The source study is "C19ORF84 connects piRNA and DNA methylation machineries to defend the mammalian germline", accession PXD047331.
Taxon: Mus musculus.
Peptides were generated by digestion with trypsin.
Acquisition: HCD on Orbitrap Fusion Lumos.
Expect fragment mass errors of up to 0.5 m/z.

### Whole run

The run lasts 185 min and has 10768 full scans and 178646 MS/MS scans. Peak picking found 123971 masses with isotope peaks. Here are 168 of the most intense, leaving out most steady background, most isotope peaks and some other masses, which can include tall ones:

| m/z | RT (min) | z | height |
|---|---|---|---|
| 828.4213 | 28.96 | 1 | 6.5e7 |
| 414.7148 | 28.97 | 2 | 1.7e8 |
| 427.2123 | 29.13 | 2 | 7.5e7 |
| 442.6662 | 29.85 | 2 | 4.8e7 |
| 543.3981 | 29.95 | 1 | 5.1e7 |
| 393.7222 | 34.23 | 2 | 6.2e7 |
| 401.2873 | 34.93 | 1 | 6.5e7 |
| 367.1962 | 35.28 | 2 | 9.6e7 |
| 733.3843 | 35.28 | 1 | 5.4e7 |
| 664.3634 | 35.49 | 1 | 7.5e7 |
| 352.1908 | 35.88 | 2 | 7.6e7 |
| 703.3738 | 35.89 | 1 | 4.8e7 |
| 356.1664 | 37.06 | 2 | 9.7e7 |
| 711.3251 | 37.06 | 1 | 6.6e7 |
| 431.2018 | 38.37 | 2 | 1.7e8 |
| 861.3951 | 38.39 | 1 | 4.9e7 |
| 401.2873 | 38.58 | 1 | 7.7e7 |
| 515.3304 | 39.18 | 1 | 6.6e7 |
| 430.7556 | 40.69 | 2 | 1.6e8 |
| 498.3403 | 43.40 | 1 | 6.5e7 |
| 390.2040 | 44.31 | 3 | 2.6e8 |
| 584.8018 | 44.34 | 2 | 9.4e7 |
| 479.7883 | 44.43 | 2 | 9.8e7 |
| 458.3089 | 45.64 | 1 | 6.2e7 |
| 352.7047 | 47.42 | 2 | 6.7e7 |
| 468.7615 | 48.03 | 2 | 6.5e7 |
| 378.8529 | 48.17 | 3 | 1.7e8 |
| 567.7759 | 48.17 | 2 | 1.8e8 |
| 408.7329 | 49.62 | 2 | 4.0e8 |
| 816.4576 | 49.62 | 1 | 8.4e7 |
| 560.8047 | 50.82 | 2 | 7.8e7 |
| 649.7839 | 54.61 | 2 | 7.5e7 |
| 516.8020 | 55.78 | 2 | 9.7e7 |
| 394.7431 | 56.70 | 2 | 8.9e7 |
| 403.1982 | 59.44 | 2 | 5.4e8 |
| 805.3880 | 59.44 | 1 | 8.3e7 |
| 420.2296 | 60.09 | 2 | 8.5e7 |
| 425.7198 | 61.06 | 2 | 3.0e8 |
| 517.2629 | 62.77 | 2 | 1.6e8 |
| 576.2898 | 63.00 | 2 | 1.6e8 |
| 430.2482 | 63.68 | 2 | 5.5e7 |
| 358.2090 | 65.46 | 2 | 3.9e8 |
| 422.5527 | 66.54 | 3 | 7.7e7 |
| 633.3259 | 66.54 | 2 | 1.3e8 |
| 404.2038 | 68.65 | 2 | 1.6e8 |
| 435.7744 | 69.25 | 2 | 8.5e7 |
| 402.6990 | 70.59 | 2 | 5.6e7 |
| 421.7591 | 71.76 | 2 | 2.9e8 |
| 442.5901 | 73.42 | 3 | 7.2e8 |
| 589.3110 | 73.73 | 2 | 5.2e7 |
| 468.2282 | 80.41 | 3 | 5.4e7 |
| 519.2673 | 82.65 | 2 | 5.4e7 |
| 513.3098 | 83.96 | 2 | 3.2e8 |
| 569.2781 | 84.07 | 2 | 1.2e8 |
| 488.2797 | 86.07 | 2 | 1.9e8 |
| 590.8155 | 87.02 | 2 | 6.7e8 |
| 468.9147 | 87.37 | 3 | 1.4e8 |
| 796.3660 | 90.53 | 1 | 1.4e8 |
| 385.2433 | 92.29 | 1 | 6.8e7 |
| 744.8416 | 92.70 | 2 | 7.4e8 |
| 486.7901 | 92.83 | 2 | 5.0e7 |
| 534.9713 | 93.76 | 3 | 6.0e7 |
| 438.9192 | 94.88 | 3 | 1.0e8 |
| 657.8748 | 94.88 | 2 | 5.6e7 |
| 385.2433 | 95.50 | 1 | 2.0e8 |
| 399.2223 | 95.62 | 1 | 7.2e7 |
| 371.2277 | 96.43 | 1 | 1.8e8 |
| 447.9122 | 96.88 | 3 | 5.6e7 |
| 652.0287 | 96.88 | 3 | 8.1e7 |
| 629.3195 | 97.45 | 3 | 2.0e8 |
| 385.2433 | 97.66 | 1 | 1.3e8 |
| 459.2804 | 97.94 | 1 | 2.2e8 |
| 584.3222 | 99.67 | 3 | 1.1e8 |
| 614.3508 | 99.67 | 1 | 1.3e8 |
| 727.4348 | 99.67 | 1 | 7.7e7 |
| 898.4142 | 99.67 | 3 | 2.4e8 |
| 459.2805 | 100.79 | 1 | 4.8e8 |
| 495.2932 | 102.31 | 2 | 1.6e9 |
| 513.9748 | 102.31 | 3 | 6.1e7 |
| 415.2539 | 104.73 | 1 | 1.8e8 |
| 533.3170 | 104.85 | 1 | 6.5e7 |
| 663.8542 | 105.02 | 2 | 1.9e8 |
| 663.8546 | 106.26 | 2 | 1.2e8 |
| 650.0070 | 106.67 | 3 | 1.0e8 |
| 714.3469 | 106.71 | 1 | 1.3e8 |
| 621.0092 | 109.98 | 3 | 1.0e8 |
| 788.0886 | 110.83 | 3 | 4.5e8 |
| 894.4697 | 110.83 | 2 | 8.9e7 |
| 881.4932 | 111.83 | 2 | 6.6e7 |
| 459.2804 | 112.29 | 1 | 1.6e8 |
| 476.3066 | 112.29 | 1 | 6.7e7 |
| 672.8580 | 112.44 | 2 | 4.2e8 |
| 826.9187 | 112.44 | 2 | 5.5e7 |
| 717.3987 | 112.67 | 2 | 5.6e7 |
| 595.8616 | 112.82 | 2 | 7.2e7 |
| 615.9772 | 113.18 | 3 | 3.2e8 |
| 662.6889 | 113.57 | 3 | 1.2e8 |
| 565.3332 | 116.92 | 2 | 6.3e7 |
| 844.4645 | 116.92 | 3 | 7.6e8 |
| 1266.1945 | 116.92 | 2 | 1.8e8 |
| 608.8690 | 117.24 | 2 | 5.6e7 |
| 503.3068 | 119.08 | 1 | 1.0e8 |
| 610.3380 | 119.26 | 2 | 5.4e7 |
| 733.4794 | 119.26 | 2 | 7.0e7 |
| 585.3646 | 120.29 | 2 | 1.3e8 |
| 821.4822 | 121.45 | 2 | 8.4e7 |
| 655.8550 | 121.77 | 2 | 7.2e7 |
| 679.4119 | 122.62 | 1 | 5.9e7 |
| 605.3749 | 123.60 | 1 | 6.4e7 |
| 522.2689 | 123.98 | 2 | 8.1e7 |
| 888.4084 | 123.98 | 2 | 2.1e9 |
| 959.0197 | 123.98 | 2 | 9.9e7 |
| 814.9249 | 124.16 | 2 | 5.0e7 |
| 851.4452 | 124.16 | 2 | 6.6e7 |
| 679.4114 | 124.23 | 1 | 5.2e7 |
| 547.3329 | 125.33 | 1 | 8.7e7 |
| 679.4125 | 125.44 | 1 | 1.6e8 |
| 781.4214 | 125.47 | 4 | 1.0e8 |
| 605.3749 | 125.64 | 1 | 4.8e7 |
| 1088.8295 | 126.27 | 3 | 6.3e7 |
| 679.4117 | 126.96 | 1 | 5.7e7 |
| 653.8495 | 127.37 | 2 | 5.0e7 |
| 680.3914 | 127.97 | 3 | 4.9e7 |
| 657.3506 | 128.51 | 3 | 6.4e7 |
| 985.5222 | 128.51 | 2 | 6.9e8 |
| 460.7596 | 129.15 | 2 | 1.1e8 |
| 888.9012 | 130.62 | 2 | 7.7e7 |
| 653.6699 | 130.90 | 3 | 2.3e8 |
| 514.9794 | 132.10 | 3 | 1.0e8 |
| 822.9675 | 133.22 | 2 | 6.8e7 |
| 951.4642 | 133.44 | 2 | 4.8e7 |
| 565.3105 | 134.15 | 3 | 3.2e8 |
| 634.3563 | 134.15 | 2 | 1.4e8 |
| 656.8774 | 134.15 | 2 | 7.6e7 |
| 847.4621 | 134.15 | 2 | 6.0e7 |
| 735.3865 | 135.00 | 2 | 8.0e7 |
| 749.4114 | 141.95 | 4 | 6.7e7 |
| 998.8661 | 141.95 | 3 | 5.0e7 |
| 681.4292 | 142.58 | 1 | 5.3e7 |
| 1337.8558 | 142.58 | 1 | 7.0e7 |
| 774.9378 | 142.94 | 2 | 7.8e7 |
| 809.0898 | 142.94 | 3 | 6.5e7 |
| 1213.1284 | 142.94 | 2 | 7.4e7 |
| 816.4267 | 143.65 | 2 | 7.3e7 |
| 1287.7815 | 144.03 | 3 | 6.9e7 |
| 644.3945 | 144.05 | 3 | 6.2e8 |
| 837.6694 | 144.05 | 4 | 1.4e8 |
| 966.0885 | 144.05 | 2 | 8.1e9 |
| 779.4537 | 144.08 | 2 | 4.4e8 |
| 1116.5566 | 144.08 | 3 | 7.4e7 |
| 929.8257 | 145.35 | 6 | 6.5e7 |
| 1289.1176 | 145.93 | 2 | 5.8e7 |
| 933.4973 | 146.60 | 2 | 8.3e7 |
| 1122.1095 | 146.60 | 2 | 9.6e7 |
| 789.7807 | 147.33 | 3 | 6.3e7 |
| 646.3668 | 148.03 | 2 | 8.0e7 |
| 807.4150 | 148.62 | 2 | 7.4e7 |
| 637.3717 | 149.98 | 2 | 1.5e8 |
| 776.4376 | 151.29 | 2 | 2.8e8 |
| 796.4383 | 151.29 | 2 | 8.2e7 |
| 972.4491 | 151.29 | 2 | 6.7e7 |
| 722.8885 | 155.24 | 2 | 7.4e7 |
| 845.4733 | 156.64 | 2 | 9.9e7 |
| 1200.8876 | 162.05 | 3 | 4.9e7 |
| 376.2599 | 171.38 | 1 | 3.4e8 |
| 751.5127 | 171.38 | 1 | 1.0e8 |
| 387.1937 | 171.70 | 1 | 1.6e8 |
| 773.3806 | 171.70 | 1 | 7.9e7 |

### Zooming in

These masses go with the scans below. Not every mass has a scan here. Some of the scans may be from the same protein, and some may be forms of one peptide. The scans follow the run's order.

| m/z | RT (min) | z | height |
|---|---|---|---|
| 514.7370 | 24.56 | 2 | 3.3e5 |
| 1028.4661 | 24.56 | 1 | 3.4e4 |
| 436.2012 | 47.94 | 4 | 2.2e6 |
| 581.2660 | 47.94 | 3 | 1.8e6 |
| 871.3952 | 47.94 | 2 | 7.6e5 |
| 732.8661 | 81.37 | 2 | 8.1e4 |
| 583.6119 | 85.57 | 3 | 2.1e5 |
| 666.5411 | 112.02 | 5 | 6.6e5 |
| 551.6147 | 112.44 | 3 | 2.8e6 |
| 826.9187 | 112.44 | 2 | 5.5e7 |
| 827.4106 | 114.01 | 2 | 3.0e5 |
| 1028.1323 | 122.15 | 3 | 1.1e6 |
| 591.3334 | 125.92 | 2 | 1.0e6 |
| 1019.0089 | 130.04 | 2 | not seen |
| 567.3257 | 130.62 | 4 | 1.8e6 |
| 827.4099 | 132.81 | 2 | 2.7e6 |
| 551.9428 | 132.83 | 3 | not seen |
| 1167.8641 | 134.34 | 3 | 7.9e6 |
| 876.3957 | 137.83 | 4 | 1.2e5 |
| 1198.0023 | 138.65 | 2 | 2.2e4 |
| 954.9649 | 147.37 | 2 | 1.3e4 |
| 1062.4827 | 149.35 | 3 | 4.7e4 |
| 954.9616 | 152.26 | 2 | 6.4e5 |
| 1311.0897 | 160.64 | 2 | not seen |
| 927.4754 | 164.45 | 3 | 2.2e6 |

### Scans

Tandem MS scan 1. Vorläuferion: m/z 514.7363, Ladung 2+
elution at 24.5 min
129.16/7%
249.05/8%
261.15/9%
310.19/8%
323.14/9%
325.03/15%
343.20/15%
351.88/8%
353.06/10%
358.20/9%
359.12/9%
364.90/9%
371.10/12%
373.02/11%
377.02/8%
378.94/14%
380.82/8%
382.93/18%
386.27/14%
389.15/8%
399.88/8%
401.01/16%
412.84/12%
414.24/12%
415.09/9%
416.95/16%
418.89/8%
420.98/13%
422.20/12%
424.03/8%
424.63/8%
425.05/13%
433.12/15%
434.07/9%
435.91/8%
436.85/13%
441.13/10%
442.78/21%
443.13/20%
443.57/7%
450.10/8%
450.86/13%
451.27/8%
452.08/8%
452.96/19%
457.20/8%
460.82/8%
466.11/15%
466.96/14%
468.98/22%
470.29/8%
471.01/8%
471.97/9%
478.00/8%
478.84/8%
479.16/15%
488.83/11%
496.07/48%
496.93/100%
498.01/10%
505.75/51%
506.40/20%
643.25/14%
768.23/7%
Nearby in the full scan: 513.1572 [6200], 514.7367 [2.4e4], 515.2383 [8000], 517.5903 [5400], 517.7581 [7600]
Matches: {"(pyro)-QHHSSAHNK": "90%"}
Protein: TP53-binding protein 1 (Tp53bp1, P70399)
Annotation: y1-H2O 129.16; b2 249.05; y2 261.15; a3 358.20; b3 386.27; p-H2O^2 505.75; y6 643.25; b7 768.23

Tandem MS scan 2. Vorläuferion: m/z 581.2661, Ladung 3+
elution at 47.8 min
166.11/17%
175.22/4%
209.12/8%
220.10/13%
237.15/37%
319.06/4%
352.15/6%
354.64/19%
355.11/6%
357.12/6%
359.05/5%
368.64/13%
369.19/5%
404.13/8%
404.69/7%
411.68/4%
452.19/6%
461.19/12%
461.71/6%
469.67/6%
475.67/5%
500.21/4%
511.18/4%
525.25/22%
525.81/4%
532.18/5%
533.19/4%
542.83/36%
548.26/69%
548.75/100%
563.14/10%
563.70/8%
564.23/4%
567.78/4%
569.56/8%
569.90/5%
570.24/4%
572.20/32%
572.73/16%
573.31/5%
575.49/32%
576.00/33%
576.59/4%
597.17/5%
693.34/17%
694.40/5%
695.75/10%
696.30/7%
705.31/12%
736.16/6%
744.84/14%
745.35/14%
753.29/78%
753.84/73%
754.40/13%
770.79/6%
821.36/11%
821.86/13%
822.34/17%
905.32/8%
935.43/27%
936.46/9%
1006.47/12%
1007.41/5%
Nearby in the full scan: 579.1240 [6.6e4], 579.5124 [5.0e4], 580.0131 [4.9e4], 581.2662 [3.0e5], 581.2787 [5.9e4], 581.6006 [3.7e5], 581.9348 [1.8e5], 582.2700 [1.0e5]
Matches: {"VHDSC(cam)HANQLQNYR": "99%"}
Protein: TP53-binding protein 1 (Tp53bp1, P70399)
Annotation: y1 175.22; a2 209.12; b4^2 or b2-NH3 220.10; b2 237.15; b3 352.15; b6^2 368.64; b7^2 404.13; y3 452.19; b8^2 461.19; b9^2 525.25; y13^3 548.26; y9^2 572.20; p-H2O^3 575.49; y5 693.34; y5+i 694.40; y11^2 695.75; b6 736.16; y12^2 753.29; y6 821.36; y13^2 822.34; y7 935.43; y7+i 936.46; y8 1006.47; y8+i 1007.41

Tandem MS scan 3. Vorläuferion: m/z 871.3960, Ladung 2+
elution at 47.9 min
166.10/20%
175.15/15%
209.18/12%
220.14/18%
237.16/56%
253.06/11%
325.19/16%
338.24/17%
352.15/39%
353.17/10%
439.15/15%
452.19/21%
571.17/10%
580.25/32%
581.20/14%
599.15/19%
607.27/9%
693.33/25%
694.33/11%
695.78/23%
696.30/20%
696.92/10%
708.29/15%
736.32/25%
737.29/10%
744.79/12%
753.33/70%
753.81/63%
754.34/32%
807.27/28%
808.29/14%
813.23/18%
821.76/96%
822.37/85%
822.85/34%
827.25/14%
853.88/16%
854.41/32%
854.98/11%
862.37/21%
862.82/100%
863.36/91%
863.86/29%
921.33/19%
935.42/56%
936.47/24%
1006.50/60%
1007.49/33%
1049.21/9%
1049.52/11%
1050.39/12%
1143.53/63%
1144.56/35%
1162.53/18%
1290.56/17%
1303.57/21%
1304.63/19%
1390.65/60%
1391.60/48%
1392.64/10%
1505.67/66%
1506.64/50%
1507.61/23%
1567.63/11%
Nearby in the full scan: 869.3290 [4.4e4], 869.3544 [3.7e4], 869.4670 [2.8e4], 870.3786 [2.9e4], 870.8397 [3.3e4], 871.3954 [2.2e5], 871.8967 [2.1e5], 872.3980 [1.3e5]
Same neutral mass as scan 2, at another charge and at about the same time. The peaks in common include that scan's b6, y1, y3, y5, y7, y8, y11^2 and y12^2.
Matches: {"VHDSC(cam)HANQLQNYR": "99%"}
Protein: TP53-binding protein 1 (Tp53bp1, P70399)
Annotation: y1 175.15; a2 209.18; b2 237.16; y2 338.24; b3 352.15; b3+i 353.17; b4 439.15; y3 452.19; a5 571.17; y4 580.25; b5 599.15; y5 693.33; y5+i 694.33; y11^2 695.78; a6 708.29; b6 736.32; b6+i 737.29; y12^2 753.33; b7 807.27; b7+i 808.29; y13^2 821.76; p-H2O^2 862.82; p-NH3^2 863.36; b8 921.33; y7 935.42; y7+i 936.47; y8 1006.50; y8+i 1007.49; b9 1049.52; y9 1143.53; y9+i 1144.56; b10 1162.53; b11 1290.56; y10 1303.57; y10+i 1304.63; y11 1390.65; y11+i 1391.60; y12 1505.67; y12+i 1506.64; b13 1567.63

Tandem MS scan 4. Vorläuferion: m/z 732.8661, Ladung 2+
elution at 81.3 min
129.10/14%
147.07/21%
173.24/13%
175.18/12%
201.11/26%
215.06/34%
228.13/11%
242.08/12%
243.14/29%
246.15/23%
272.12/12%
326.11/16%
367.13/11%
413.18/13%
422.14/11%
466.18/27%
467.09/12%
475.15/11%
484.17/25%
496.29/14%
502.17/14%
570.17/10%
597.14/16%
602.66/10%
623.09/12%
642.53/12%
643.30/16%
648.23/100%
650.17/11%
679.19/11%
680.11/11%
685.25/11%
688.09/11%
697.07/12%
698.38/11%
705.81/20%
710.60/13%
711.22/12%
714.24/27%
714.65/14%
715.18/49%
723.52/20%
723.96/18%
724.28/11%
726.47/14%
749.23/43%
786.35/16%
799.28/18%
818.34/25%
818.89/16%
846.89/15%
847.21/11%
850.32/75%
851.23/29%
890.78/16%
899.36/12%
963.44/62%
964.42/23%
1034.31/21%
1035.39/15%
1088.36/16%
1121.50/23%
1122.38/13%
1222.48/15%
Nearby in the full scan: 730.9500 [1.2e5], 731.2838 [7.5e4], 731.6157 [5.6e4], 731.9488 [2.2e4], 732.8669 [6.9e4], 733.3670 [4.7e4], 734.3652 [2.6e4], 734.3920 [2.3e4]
Matches: {"ELTSALTTPEM(ox)QK": "99%"}
Protein: Homologous-pairing protein 2 homolog (Psmc3ip, O35047)
Annotation: y1-H2O 129.10; y1 147.07; a2 215.06; b2 243.14; b3-H2O 326.11; b4-H2O 413.18; y3 422.14; b5-H2O 484.17; b5 502.17; y5 648.23; b7-H2O 698.38; p-H2O^2 723.96; y6 749.23; b8-H2O 799.28; y7 850.32; y7+i 851.23; y8 963.44; y8+i 964.42; y10 1121.50; y10+i 1122.38; y11 1222.48

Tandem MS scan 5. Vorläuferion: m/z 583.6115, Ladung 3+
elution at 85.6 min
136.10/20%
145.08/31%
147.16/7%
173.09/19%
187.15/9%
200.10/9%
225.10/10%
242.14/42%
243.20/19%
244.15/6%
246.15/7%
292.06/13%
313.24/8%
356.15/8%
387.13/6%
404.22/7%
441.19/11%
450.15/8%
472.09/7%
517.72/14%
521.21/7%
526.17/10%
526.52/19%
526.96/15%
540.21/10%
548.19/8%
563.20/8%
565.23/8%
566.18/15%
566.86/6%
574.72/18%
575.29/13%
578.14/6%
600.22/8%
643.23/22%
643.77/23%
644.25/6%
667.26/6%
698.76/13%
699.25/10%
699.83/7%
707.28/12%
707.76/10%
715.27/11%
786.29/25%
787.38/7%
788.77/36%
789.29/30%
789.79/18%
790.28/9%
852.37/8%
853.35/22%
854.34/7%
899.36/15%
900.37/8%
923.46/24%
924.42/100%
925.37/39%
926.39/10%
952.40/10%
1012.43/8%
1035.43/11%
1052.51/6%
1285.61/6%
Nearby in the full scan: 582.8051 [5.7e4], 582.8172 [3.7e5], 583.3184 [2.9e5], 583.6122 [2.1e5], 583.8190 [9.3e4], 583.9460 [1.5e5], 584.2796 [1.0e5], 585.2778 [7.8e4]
Matches: {"TAYQC(cam)LLIADQHC(cam)R": "99%"}
Protein: TP53-binding protein 1 (Tp53bp1, P70399)
Annotation: imm Y 136.10; a2 145.08; b2 173.09; y7-H2O^2 441.19; y7^2 450.15; b9^2 517.72; y12^3 526.52; y9^2 563.20; b10-H2O^2 566.18; b10^2 575.29; y4 600.22; y10^2 643.77; y11^2 707.28; y5 715.27; y6 786.29; y6+i 787.38; y12^2 788.77; y7 899.36; y7+i 900.37; y8 1012.43; y10 1285.61

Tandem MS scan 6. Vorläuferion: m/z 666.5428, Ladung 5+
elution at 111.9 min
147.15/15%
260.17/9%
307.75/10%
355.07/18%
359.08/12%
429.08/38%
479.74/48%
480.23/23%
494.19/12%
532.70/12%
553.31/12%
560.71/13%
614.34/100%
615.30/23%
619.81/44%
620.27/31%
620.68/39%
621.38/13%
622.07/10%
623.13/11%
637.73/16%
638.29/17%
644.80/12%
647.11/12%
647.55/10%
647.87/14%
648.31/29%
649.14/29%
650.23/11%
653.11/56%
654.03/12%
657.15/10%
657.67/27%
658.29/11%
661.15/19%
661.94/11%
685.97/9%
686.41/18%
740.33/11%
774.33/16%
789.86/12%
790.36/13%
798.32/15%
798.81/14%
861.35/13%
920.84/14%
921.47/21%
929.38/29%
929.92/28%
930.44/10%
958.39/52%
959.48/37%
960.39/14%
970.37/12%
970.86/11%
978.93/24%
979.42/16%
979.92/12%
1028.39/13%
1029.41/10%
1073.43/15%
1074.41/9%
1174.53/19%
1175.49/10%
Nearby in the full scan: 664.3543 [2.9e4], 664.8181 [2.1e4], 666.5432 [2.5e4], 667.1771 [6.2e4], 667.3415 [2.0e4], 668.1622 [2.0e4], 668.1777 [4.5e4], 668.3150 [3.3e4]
Matches: {"QHHSSAHNKDIALGVFDVVVTDPSC(cam)PASVLK": "99%"}
Protein: TP53-binding protein 1 (Tp53bp1, P70399)
Annotation: y1 147.15; y2 260.17; y6^2 307.75; y3 359.08; y9^2 479.74; y6 614.34; y6+i 615.30; b17^3 or a6 620.27; b6 648.31; b18^3 653.11; y7 774.33; b15^2 798.32; y8 861.35; b17^2 929.38; y9 958.39; y9+i 959.48; b18^2 978.93; y10 1073.43; y10+i 1074.41; y11 1174.53; y11+i 1175.49

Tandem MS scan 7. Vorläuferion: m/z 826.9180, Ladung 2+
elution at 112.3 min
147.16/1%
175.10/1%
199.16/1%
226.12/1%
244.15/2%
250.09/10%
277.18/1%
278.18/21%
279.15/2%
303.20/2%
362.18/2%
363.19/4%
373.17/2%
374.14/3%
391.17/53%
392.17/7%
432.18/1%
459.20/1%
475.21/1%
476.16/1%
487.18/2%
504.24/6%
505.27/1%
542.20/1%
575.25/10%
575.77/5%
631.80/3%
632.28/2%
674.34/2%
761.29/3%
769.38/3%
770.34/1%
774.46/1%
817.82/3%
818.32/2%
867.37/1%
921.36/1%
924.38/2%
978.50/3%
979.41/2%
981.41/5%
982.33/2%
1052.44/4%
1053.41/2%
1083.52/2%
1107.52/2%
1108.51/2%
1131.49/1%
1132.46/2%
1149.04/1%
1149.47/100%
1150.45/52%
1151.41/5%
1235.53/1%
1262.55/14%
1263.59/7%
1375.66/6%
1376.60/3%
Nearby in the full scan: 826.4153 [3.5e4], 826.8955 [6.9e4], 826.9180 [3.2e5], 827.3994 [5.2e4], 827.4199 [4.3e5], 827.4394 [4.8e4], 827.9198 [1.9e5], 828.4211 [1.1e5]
Matches: {"NYLLPAGYSLEEQR": "99%"}
Protein: TP53-binding protein 1 (Tp53bp1, P70399)
Annotation: y1 175.10; a2 250.09; b2 278.18; a3 363.19; b3-NH3 374.14; b3 391.17; b3+i 392.17; y3 432.18; b4 504.24; b4+i 505.27; y10^2 575.25; y11^2 631.80; y6 761.29; p-H2O^2 817.82; y8 981.41; y8+i 982.33; y9 1052.44; y9+i 1053.41; y10 1149.47; y10+i 1150.45; y11 1262.55; y11+i 1263.59; y12 1375.66; y12+i 1376.60

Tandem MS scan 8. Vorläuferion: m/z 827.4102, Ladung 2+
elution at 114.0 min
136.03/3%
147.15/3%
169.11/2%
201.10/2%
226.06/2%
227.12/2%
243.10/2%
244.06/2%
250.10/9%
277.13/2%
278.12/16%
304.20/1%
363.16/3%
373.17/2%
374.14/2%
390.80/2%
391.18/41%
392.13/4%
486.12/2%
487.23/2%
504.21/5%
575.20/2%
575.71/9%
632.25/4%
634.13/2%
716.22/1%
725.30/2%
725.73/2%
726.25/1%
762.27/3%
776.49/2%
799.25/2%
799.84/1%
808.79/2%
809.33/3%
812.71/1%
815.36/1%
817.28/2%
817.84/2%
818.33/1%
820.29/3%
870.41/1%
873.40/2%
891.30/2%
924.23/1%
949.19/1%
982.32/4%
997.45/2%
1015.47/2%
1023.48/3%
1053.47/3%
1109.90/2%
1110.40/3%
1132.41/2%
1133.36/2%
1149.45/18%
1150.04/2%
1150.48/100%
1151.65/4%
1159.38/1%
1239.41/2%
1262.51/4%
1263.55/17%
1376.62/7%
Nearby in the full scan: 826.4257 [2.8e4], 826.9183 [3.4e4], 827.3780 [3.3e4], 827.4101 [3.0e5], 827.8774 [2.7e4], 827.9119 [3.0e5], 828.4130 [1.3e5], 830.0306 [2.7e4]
Against scan 7, this peptide measures about 0.98 Da heavier. Shared peaks include scan 7's b2, b3, b4, y10^2 and y11^2.
Matches: {"NYLLPAGYSLEEQ(deam)R": "98%"}
Protein: TP53-binding protein 1 (Tp53bp1, P70399)
Annotation: imm Y 136.03; a2 250.10; b2 278.12; a3 363.16; b3 391.18; b3+i 392.13; b4 504.21; y10^2 575.71; y11^2 632.25; y6 762.27; y8 982.32; y9 1053.47; y10-H2O 1132.41; y10-H2O+i 1133.36; y10 1150.48; y10+i 1151.65; y11 1263.55; y12 1376.62

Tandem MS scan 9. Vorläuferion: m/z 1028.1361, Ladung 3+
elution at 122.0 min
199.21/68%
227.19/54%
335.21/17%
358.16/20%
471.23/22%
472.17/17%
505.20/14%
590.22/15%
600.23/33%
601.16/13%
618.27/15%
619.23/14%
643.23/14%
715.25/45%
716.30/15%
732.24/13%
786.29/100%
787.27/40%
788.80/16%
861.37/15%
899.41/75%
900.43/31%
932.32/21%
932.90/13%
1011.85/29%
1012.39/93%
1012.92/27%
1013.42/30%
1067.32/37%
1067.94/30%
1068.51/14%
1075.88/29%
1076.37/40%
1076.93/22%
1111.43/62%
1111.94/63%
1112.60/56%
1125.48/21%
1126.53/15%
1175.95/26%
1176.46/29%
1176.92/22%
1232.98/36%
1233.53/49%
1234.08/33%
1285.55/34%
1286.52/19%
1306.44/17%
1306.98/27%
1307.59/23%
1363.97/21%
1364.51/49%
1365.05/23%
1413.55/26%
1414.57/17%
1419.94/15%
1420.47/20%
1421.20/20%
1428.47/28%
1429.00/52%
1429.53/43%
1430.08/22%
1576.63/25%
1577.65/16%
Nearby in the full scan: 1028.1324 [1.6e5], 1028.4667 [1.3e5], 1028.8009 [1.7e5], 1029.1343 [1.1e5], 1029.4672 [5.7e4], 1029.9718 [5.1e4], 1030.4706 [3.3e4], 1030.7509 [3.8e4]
Compared with scan 5, the neutral mass is about 1333.57 Da heavier. The peaks in common include that scan's y4, y5, y6, y7, y8, y10 and y12^2.
Matches: {"ILEDFNEAQC(cam)NTAYQC(cam)LLIADQHC(cam)R": "99%"}
Protein: TP53-binding protein 1 (Tp53bp1, P70399)
Annotation: a2 199.21; b2 227.19; y2 335.21; y5^2 358.16; b4 471.23; y3 472.17; y4 600.23; y4+i 601.16; b5 618.27; y10^2 643.23; y5 715.25; y5+i 716.30; b6 732.24; y6 786.29; y6+i 787.27; y12^2 788.80; b7 861.37; y7 899.41; y7+i 900.43; b8 or y15^2 932.32; y16^2 1011.85; y8 1012.39; y17^2 1076.37; y18^2 1111.94; y9 1125.48; y9+i 1126.53; y19^2 1176.46; y20^2 1233.53; y10 1285.55; y10+i 1286.52; y21^2 1306.98; y22^2 1364.51; y11 1413.55; y11+i 1414.57; y23^2 1429.00; y12 1576.63; y12+i 1577.65

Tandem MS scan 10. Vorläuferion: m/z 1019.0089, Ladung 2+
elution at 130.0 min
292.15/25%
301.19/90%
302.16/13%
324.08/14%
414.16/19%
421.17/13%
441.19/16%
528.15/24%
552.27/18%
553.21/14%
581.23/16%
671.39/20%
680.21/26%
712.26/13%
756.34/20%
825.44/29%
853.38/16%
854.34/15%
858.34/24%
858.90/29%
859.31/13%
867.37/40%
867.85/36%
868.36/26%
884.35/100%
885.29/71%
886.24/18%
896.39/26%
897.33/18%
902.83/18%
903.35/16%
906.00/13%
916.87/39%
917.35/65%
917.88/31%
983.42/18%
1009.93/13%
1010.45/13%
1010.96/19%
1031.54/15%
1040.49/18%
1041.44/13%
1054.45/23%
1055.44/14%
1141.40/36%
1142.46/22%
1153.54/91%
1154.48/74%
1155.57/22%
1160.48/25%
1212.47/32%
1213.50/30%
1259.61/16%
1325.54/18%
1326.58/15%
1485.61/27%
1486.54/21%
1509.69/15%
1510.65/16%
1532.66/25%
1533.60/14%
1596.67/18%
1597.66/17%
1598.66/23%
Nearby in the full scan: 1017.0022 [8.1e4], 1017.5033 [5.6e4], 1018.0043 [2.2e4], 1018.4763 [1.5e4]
Matches: {"KYFLC(cam)LASGIPC(cam)VSHVW": "99%"}
Protein: TP53-binding protein 1 (Tp53bp1, P70399)
Annotation: b2 292.15; b3-H2O 421.17; y3 441.19; y4 528.15; b4 552.27; b5 712.26; b6 825.44; b15^2 867.37; y7 884.35; y7+i 885.29; b7 896.39; b7+i 897.33; b16^2 917.35; b8 983.42; p-H2O^2 1009.93; b9 1040.49; b9+i 1041.44; y9 1054.45; y9+i 1055.44; y10 1141.40; y10+i 1142.46; b10 1153.54; b10+i 1154.48; y11 1212.47; y11+i 1213.50; y12 1325.54; y12+i 1326.58; y13 1485.61; y13+i 1486.54; b13 1509.69; b13+i 1510.65; b14 1596.67; b14+i 1597.66; y14 1598.66

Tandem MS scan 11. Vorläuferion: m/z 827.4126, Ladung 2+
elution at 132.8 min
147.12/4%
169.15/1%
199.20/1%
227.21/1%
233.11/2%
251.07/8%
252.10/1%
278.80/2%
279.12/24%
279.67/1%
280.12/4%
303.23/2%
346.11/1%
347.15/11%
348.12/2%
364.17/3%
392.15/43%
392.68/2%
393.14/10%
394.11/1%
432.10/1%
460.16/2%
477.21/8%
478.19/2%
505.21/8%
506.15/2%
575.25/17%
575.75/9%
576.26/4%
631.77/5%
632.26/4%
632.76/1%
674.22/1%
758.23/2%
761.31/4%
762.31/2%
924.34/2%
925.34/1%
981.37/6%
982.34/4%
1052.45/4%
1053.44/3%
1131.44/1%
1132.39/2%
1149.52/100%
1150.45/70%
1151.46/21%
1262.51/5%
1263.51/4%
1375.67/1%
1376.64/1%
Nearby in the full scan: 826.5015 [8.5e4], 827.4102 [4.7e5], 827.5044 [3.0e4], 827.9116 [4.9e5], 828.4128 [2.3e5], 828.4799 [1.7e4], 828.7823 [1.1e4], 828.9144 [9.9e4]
Against scan 7, this peptide measures about 0.99 Da heavier. Recurring here: scan 7's y6, y8, y9, y10, y10^2, y11 and y11^2.
Matches: {"N(deam)YLLPAGYSLEEQR": "98%"}
Protein: TP53-binding protein 1 (Tp53bp1, P70399)
Annotation: a2 251.07; b2 279.12; y2 303.23; a3 364.17; b3 392.15; a4 477.21; b4 505.21; b4+i 506.15; y10^2 575.25; y11^2 631.77; y6 761.31; y6+i 762.31; y7 924.34; y7+i 925.34; y8 981.37; y8+i 982.34; y9 1052.45; y9+i 1053.44; y10 1149.52; y10+i 1150.45; y11 1262.51; y11+i 1263.51

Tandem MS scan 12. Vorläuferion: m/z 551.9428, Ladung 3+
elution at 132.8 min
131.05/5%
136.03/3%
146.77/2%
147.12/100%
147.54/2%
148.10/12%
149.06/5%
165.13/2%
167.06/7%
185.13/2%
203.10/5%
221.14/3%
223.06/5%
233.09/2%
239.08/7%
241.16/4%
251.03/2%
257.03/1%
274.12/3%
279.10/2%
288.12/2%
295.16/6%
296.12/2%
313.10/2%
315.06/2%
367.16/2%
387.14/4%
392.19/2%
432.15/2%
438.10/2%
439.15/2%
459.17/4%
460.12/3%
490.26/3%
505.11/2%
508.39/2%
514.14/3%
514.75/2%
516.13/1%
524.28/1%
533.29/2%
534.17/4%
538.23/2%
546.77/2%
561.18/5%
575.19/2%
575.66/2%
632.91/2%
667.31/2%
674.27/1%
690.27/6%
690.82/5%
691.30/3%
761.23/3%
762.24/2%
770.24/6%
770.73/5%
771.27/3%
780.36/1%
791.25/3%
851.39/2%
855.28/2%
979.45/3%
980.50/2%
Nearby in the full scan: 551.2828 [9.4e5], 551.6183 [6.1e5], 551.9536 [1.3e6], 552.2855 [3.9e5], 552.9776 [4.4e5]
Matches: {"N(deam)YLLPAGYSLEEQR": "70%"}
Protein: TP53-binding protein 1 (Tp53bp1, P70399), if the peptide is right
Annotation: imm Y 136.03; a2 251.03; b3 392.19; y4 561.18; y10^2 575.19

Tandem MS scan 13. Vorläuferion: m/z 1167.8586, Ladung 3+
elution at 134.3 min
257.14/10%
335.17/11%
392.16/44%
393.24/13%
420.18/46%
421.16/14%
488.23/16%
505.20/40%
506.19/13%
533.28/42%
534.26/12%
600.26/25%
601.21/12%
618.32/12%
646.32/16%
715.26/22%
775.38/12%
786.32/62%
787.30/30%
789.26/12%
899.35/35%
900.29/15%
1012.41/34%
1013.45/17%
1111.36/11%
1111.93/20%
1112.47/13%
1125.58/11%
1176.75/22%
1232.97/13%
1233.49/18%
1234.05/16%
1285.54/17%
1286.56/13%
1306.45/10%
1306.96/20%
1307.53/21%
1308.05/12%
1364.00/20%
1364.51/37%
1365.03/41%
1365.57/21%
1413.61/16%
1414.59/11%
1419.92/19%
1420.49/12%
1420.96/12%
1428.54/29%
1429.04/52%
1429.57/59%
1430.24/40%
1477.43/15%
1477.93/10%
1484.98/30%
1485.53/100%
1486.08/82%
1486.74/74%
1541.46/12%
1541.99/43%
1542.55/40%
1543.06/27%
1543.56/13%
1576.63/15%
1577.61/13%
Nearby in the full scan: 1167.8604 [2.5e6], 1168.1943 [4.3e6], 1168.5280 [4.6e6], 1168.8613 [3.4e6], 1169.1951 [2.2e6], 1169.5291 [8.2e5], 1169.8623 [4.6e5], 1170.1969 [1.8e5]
Compared with scan 9, the neutral mass is about 419.17 Da heavier. Recurring here: scan 9's y10, y11, y12, y18^2, y20^2, y21^2, y22^2 and y23^2. Moved by the same mass: that scan's b2 to 646.32 (b7 here).
Matches: {"AGAGYILEDFNEAQC(cam)NTAYQC(cam)LLIADQHC(cam)R": "99%"}
Protein: TP53-binding protein 1 (Tp53bp1, P70399)
Annotation: b4 257.14; y2 335.17; a5 392.16; b5 420.18; b5+i 421.16; b6 533.28; b6+i 534.26; y4 600.26; y4+i 601.21; a7 618.32; b7 646.32; y5 715.26; b8 775.38; y6 786.32; y6+i 787.30; y7 899.35; y7+i 900.29; y8 1012.41; y8+i 1013.45; y18^2 1111.93; y9 1125.58; y20^2 1233.49; y10 1285.54; y10+i 1286.56; y21^2 1306.96; y22^2 1364.51; y11 1413.61; y11+i 1414.59; y23^2 1429.04; y24^2 1485.53; y25^2 1541.99; y12 1576.63; y12+i 1577.61

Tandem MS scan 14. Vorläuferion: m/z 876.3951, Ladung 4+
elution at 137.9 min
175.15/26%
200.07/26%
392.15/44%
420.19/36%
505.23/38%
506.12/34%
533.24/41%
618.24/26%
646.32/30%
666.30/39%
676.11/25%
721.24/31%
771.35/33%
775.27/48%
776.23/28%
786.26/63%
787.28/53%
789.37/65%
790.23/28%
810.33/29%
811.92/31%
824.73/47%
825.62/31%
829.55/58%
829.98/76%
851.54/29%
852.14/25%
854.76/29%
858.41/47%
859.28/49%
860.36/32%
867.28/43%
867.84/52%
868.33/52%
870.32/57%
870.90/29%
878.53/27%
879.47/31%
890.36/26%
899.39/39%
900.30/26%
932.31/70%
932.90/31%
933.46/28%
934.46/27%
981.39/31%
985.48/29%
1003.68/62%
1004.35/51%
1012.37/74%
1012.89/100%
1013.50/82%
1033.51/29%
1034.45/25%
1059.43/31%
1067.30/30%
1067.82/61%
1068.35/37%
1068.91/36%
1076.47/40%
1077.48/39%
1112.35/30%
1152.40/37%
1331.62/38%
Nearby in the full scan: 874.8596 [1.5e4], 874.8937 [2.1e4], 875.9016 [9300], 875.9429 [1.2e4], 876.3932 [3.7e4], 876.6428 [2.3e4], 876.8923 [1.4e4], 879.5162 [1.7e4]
Compared with scan 13, this peptide measures about 1.00 Da heavier. The peaks in common include that scan's b5, b6, b7, b8 and y18^2.
Matches: {"AGAGYILEDFNEAQC(cam)NTAYQC(cam)LLIADQ(deam)HC(cam)R": "75%", "AGAGYILEDFNEAQC(cam)NTAYQ(deam)C(cam)LLIADQHC(cam)R": "10%"}
Too few site-determining ions to place the modification firmly.
Protein: TP53-binding protein 1 (Tp53bp1, P70399)
Annotation, taking the likeliest candidate: y1 175.15; b3 200.07; b5 420.19; b6 533.24; a7 618.24; b7 646.32; b8 775.27; b8+i 776.23; b9 890.36; y15^2 932.31; y16^2 1012.89; y8 1013.50; y17^2 1076.47; y18^2 1112.35

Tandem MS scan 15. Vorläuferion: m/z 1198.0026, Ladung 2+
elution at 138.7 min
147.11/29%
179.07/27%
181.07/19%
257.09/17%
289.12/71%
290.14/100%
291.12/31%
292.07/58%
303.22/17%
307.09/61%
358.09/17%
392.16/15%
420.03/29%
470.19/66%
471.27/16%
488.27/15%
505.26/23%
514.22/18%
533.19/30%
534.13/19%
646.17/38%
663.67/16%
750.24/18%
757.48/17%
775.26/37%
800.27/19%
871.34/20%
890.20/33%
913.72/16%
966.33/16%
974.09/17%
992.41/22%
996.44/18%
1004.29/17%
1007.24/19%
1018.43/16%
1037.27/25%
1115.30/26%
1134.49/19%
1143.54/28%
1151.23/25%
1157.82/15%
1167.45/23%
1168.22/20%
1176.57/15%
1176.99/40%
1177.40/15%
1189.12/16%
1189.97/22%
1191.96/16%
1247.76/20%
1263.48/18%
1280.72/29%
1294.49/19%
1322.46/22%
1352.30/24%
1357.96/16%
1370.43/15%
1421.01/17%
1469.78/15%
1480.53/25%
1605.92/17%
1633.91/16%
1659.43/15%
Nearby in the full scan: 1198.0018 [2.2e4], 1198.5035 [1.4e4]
Compared with scan 13, the neutral mass is about 1106.56 Da lighter. Shared peaks include scan 13's b4, b5, b6, b7 and b8. Moved by the same mass: that scan's y10 to 179.07 (y1 here), y11 to 307.09 (y2 here), y12 to 470.19 (y3 here).
Matches: {"AGAGYILEDFNEAQC(cam)NTAYQC(cam)": "99%"}
Protein: TP53-binding protein 1 (Tp53bp1, P70399)
Annotation: y1 179.07; b4 257.09; y2-H2O 289.12; y2 307.09; a5 392.16; b5 420.03; y3 470.19; y3+i 471.27; a6 505.26; b6 533.19; b7 646.17; b8 775.26; b9 890.20; b10 1037.27; y9 1115.30; b11-NH3 1134.49; b11 1151.23; p-H2O^2 1189.12; b12-NH3 1263.48

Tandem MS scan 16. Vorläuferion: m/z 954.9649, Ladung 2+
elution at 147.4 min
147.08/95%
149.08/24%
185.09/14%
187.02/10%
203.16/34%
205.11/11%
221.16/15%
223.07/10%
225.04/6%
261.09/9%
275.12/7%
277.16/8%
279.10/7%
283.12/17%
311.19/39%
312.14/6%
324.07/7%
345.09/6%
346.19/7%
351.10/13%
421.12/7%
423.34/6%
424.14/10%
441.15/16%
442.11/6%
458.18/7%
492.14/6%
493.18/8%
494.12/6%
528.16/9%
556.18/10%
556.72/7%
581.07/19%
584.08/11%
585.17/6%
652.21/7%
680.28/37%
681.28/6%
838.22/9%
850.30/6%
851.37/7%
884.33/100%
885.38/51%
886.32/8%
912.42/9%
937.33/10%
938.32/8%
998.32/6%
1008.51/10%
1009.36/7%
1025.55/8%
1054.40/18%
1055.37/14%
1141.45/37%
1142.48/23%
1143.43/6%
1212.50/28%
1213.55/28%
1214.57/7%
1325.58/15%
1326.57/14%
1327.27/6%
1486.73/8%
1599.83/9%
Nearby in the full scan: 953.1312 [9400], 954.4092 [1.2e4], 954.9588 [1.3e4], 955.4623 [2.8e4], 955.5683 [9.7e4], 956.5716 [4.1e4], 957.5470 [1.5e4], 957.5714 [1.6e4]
Compared with scan 10, the neutral mass is about 128.09 Da lighter. The peaks in common include that scan's y3, y4, y7, y9, y10, y11 and y12. Moved by the same mass: scan 10's b4 to 424.14 (b3 here), b5 to 584.08 (b4 here), b9 to 912.42 (b8 here), b10 to 1025.55 (b9 here).
Matches: {"YFLC(cam)LASGIPC(cam)VSHVW": "99%"}
Protein: TP53-binding protein 1 (Tp53bp1, P70399)
Annotation: y1-H2O 187.02; y1 205.11; a2 283.12; b2 311.19; b3 424.14; y3 441.15; y3+i 442.11; y4 528.16; a4 556.18; b4 584.08; y7 884.33; y7+i 885.38; b8 912.42; b9 1025.55; y9 1054.40; y9+i 1055.37; y10 1141.45; y10+i 1142.48; y11 1212.50; y12 1325.58; y12+i 1326.57

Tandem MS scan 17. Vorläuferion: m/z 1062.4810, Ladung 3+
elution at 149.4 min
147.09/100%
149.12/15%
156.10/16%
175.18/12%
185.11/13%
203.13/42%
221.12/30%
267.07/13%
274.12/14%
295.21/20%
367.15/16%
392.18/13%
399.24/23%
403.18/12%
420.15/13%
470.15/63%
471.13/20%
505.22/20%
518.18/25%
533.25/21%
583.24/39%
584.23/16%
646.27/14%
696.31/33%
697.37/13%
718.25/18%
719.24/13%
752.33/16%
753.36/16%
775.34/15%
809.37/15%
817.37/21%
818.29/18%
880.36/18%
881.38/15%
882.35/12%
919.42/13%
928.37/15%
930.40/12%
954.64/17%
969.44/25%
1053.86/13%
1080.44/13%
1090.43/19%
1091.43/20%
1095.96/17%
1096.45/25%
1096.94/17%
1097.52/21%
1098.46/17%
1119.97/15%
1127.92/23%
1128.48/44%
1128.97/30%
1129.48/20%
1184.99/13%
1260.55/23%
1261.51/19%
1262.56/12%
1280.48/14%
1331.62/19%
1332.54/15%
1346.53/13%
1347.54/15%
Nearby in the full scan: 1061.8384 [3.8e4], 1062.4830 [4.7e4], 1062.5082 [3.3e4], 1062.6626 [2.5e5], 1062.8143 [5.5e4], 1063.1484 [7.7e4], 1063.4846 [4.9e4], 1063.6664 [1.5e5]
Relative to scan 13, this peptide measures about 316.13 Da lighter. Recurring here: scan 13's b5, b6, b7 and b8. Moved by the same mass: scan 13's y5 to 399.24 (y3 here), y6 to 470.15 (y4 here), y7 to 583.24 (y5 here), y8 to 696.31 (y6 here), y9 to 809.37 (y7 here).
Matches: {"AGAGYILEDFNEAQC(cam)NTAYQC(cam)LLIADQH": "99%"}
Protein: TP53-binding protein 1 (Tp53bp1, P70399)
Annotation: y1 156.10; y2-NH3 or b6^2 267.07; a5 392.18; y3 399.24; b5 420.15; y4 470.15; y4+i 471.13; a6 505.22; b6 533.25; y5 583.24; y5+i 584.23; b7 646.27; y6 696.31; y6+i 697.37; b8 775.34; y7 809.37; b17^2 928.37; y8 969.44; y9-NH3 1080.44; y9 1097.52; y9+i 1098.46; y10 1260.55; y10+i 1261.51; b12 1280.48; y11 1331.62; y11+i 1332.54

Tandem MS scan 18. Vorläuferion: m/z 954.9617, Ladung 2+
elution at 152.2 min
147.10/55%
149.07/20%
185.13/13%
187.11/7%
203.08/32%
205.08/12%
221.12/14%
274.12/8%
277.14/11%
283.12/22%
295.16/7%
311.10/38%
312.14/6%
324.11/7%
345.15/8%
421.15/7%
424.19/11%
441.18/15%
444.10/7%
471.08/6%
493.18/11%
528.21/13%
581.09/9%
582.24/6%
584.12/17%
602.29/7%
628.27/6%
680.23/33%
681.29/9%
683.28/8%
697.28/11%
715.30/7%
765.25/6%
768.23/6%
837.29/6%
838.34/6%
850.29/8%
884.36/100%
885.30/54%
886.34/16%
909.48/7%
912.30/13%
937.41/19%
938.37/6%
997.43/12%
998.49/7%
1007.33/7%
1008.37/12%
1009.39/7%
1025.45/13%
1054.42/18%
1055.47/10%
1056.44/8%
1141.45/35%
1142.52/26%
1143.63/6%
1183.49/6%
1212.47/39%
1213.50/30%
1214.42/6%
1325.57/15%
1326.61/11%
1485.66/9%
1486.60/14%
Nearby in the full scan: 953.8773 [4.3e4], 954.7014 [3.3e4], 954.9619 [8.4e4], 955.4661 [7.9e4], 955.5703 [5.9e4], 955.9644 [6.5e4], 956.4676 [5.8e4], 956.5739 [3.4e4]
Same precursor as scan 16, but 5 min later. Recurring here: scan 16's y1, y3, y4, y7, y9, y10, y11 and y12.
Matches: {"YFLC(cam)LASGIPC(cam)VSHVW": "99%"}
Protein: TP53-binding protein 1 (Tp53bp1, P70399)
Annotation: y1-H2O 187.11; y1 205.08; a2 283.12; b2 311.10; b3 424.19; y3 441.18; y4 528.21; b4 584.12; b5 697.28; b6 768.23; b7-H2O 837.29; b7-NH3 838.34; y7 884.36; y7+i 885.30; b8 912.30; y8 997.43; y8+i 998.49; b9-H2O 1007.33; b9 1025.45; y9 1054.42; y9+i 1055.47; y10 1141.45; y10+i 1142.52; y11 1212.47; y11+i 1213.50; y12 1325.57; y12+i 1326.61; y13 1485.66

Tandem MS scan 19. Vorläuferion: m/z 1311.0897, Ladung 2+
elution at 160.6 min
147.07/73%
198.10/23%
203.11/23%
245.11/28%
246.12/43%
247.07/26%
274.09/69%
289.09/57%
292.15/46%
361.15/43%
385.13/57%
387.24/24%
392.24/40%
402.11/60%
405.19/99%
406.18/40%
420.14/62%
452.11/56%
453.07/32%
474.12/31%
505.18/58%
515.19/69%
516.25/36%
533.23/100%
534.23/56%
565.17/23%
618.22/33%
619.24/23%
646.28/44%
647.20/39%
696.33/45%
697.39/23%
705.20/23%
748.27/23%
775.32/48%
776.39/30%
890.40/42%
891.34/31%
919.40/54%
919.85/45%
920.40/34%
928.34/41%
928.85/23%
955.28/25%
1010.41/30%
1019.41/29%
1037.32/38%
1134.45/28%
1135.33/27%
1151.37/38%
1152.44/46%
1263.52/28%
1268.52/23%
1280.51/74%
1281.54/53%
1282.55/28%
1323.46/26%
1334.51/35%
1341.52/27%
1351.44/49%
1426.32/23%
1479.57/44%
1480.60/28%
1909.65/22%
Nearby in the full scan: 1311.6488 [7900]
Compared with scan 15, this peptide measures about 226.17 Da heavier. Shared peaks include scan 15's b5, b7, b8, b9, b10 and b11. Shifted by that mass: that scan's y1 to 405.19 (y3 here), y3 to 696.33 (y5 here), y9 to 1341.52 (y11 here).
Matches: {"AGAGYILEDFNEAQC(cam)NTAYQC(cam)LL": "99%"}
Protein: TP53-binding protein 1 (Tp53bp1, P70399)
Annotation: y2 245.11; y3-H2O 387.24; b5-H2O 402.11; y3 405.19; b5 420.14; a6 505.18; b6-H2O or y4-H2O 515.19; y4 or b6 533.23; b7 646.28; y5 696.33; y5+i 697.39; b8 775.32; b8+i 776.39; b9 890.40; b9+i 891.34; b10-H2O 1019.41; b10 1037.32; b11-NH3 1134.45; b11 1151.37; b12-NH3 1263.52; b12 1280.51; b12+i 1281.54; y11-H2O 1323.46; b13-NH3 1334.51; y11 1341.52; b13 1351.44; b14 1479.57; b14+i 1480.60

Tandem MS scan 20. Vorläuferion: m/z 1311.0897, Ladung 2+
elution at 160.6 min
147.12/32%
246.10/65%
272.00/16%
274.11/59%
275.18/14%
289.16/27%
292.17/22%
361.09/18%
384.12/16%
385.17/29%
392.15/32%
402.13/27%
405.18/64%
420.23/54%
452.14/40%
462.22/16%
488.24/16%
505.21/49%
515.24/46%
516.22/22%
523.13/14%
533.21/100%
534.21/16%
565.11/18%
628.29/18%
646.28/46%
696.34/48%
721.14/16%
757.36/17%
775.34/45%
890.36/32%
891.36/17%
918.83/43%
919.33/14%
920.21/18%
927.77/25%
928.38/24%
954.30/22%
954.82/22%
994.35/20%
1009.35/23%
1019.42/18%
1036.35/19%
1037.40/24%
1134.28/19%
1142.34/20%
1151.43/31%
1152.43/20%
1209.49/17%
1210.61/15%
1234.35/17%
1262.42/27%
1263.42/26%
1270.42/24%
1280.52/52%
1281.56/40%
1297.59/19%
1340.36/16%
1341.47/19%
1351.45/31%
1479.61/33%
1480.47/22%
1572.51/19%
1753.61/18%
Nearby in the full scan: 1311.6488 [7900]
The same precursor as scan 19 and at about the same time. Recurring here: scan 19's b10, b11, b12, b13, b14, y3, y5 and y11.
Matches: {"AGAGYILEDFNEAQC(cam)NTAYQC(cam)LL": "98%"}
Protein: TP53-binding protein 1 (Tp53bp1, P70399)
Annotation: a5 392.15; b5-H2O 402.13; y3 405.18; b5 420.23; a6 505.21; b6-H2O or y4-H2O 515.24; y4 or b6 533.21; b7-H2O 628.29; b7 646.28; y5 696.34; b8-H2O 757.36; b8 775.34; b9 890.36; b9+i 891.36; a10 1009.35; b10-H2O 1019.42; b10 1037.40; y9 1142.34; b11 1151.43; b11+i 1152.43; b12-H2O 1262.42; b12-H2O+i 1263.42; y10 1270.42; b12 1280.52; b12+i 1281.56; y11 1341.47; b13 1351.45; b14 1479.61; b14+i 1480.47; b16 1753.61

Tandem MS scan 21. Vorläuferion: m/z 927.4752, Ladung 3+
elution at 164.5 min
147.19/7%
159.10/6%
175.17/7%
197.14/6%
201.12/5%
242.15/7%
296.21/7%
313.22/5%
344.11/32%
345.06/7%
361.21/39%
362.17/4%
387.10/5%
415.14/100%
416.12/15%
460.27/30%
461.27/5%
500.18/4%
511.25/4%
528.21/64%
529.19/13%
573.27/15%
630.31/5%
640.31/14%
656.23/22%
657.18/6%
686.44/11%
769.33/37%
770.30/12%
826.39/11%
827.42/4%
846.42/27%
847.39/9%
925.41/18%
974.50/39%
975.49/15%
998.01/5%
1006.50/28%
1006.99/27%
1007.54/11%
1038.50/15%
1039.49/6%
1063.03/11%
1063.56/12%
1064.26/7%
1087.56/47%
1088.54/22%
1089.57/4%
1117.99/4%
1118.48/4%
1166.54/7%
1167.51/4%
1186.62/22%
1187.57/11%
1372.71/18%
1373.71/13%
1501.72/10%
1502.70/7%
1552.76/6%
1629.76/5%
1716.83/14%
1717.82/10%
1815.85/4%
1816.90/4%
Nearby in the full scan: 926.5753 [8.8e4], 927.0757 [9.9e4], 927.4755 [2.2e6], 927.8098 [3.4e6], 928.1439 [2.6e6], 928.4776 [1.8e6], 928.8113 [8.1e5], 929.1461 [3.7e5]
Matches: {"C(pyrocam)AEALQLPVVSQEWVIQC(cam)LIVGER": "70%"}
Protein: TP53-binding protein 1 (Tp53bp1, P70399), if the peptide is right
Annotation: imm W 159.10; y1 175.17; b2-H2O 197.14; b3 344.11; y3 361.21; y3+i 362.17; a4 387.10; b4 415.14; b4+i 416.12; y4 460.27; y4+i 461.27; a5 500.18; b5 528.21; b5+i 529.19; y5 573.27; b12^2 640.31; b6 656.23; b6+i 657.18; y6 686.44; b7 769.33; b7+i 770.30; y7 846.42; y8 974.50; y8+i 975.49; y17^2 1006.50; y18^2 1063.56; y9 1087.56; y9+i 1088.54; y19-H2O^2 1117.99; y10 1186.62; y10+i 1187.57; y11 1372.71; y11+i 1373.71; y12 1501.72; y12+i 1502.70; y13 1629.76; y14 1716.83; y14+i 1717.82; y15 1815.85; y15+i 1816.90

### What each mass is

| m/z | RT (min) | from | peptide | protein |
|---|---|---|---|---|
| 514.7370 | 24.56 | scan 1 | (pyro)-QHHSSAHNK | Tp53bp1 |
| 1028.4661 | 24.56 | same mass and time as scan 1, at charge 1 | (pyro)-QHHSSAHNK | Tp53bp1 |
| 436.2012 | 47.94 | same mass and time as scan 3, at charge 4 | VHDSC(cam)HANQLQNYR | Tp53bp1 |
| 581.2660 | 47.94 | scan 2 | VHDSC(cam)HANQLQNYR | Tp53bp1 |
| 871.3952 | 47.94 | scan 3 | VHDSC(cam)HANQLQNYR | Tp53bp1 |
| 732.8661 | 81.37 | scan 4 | ELTSALTTPEM(ox)QK | Psmc3ip |
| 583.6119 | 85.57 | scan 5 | TAYQC(cam)LLIADQHC(cam)R | Tp53bp1 |
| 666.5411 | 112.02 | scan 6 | QHHSSAHNKDIALGVFDVVVTDPSC(cam)PASVLK | Tp53bp1 |
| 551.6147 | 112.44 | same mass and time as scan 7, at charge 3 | NYLLPAGYSLEEQR | Tp53bp1 |
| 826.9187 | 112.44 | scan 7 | NYLLPAGYSLEEQR | Tp53bp1 |
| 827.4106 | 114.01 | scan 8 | NYLLPAGYSLEEQ(deam)R | Tp53bp1 |
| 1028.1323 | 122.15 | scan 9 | ILEDFNEAQC(cam)NTAYQC(cam)LLIADQHC(cam)R | Tp53bp1 |
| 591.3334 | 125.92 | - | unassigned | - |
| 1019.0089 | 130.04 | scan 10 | KYFLC(cam)LASGIPC(cam)VSHVW | Tp53bp1 |
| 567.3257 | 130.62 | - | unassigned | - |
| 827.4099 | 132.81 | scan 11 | N(deam)YLLPAGYSLEEQR | Tp53bp1 |
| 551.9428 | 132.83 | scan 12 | N(deam)YLLPAGYSLEEQR (uncertain) | Tp53bp1, if the peptide is right |
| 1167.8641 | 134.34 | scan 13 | AGAGYILEDFNEAQC(cam)NTAYQC(cam)LLIADQHC(cam)R | Tp53bp1 |
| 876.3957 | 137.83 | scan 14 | AGAGYILEDFNEAQC(cam)NTAYQC(cam)LLIADQ(deam)HC(cam)R (site uncertain) | Tp53bp1 |
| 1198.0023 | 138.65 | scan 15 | AGAGYILEDFNEAQC(cam)NTAYQC(cam) | Tp53bp1 |
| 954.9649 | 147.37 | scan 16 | YFLC(cam)LASGIPC(cam)VSHVW | Tp53bp1 |
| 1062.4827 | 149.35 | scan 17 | AGAGYILEDFNEAQC(cam)NTAYQC(cam)LLIADQH | Tp53bp1 |
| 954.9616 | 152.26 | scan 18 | YFLC(cam)LASGIPC(cam)VSHVW | Tp53bp1 |
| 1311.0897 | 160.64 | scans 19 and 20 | AGAGYILEDFNEAQC(cam)NTAYQC(cam)LL | Tp53bp1 |
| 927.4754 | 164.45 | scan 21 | C(pyrocam)AEALQLPVVSQEWVIQC(cam)LIVGER (uncertain) | Tp53bp1, if the peptide is right |

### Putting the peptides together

- Scans 1, 2, 3, 5, 6, 7, 8, 9, 10, 11, 13, 14, 15, 16, 17, 18, 19 and 20: 12 peptides of TP53-binding protein 1 (Tp53bp1, P70399). These scans cover residues 1779-1808, 1811-1855 and 1899-1929 of its 1969 residues. Scans 12 and 21 may belong here too.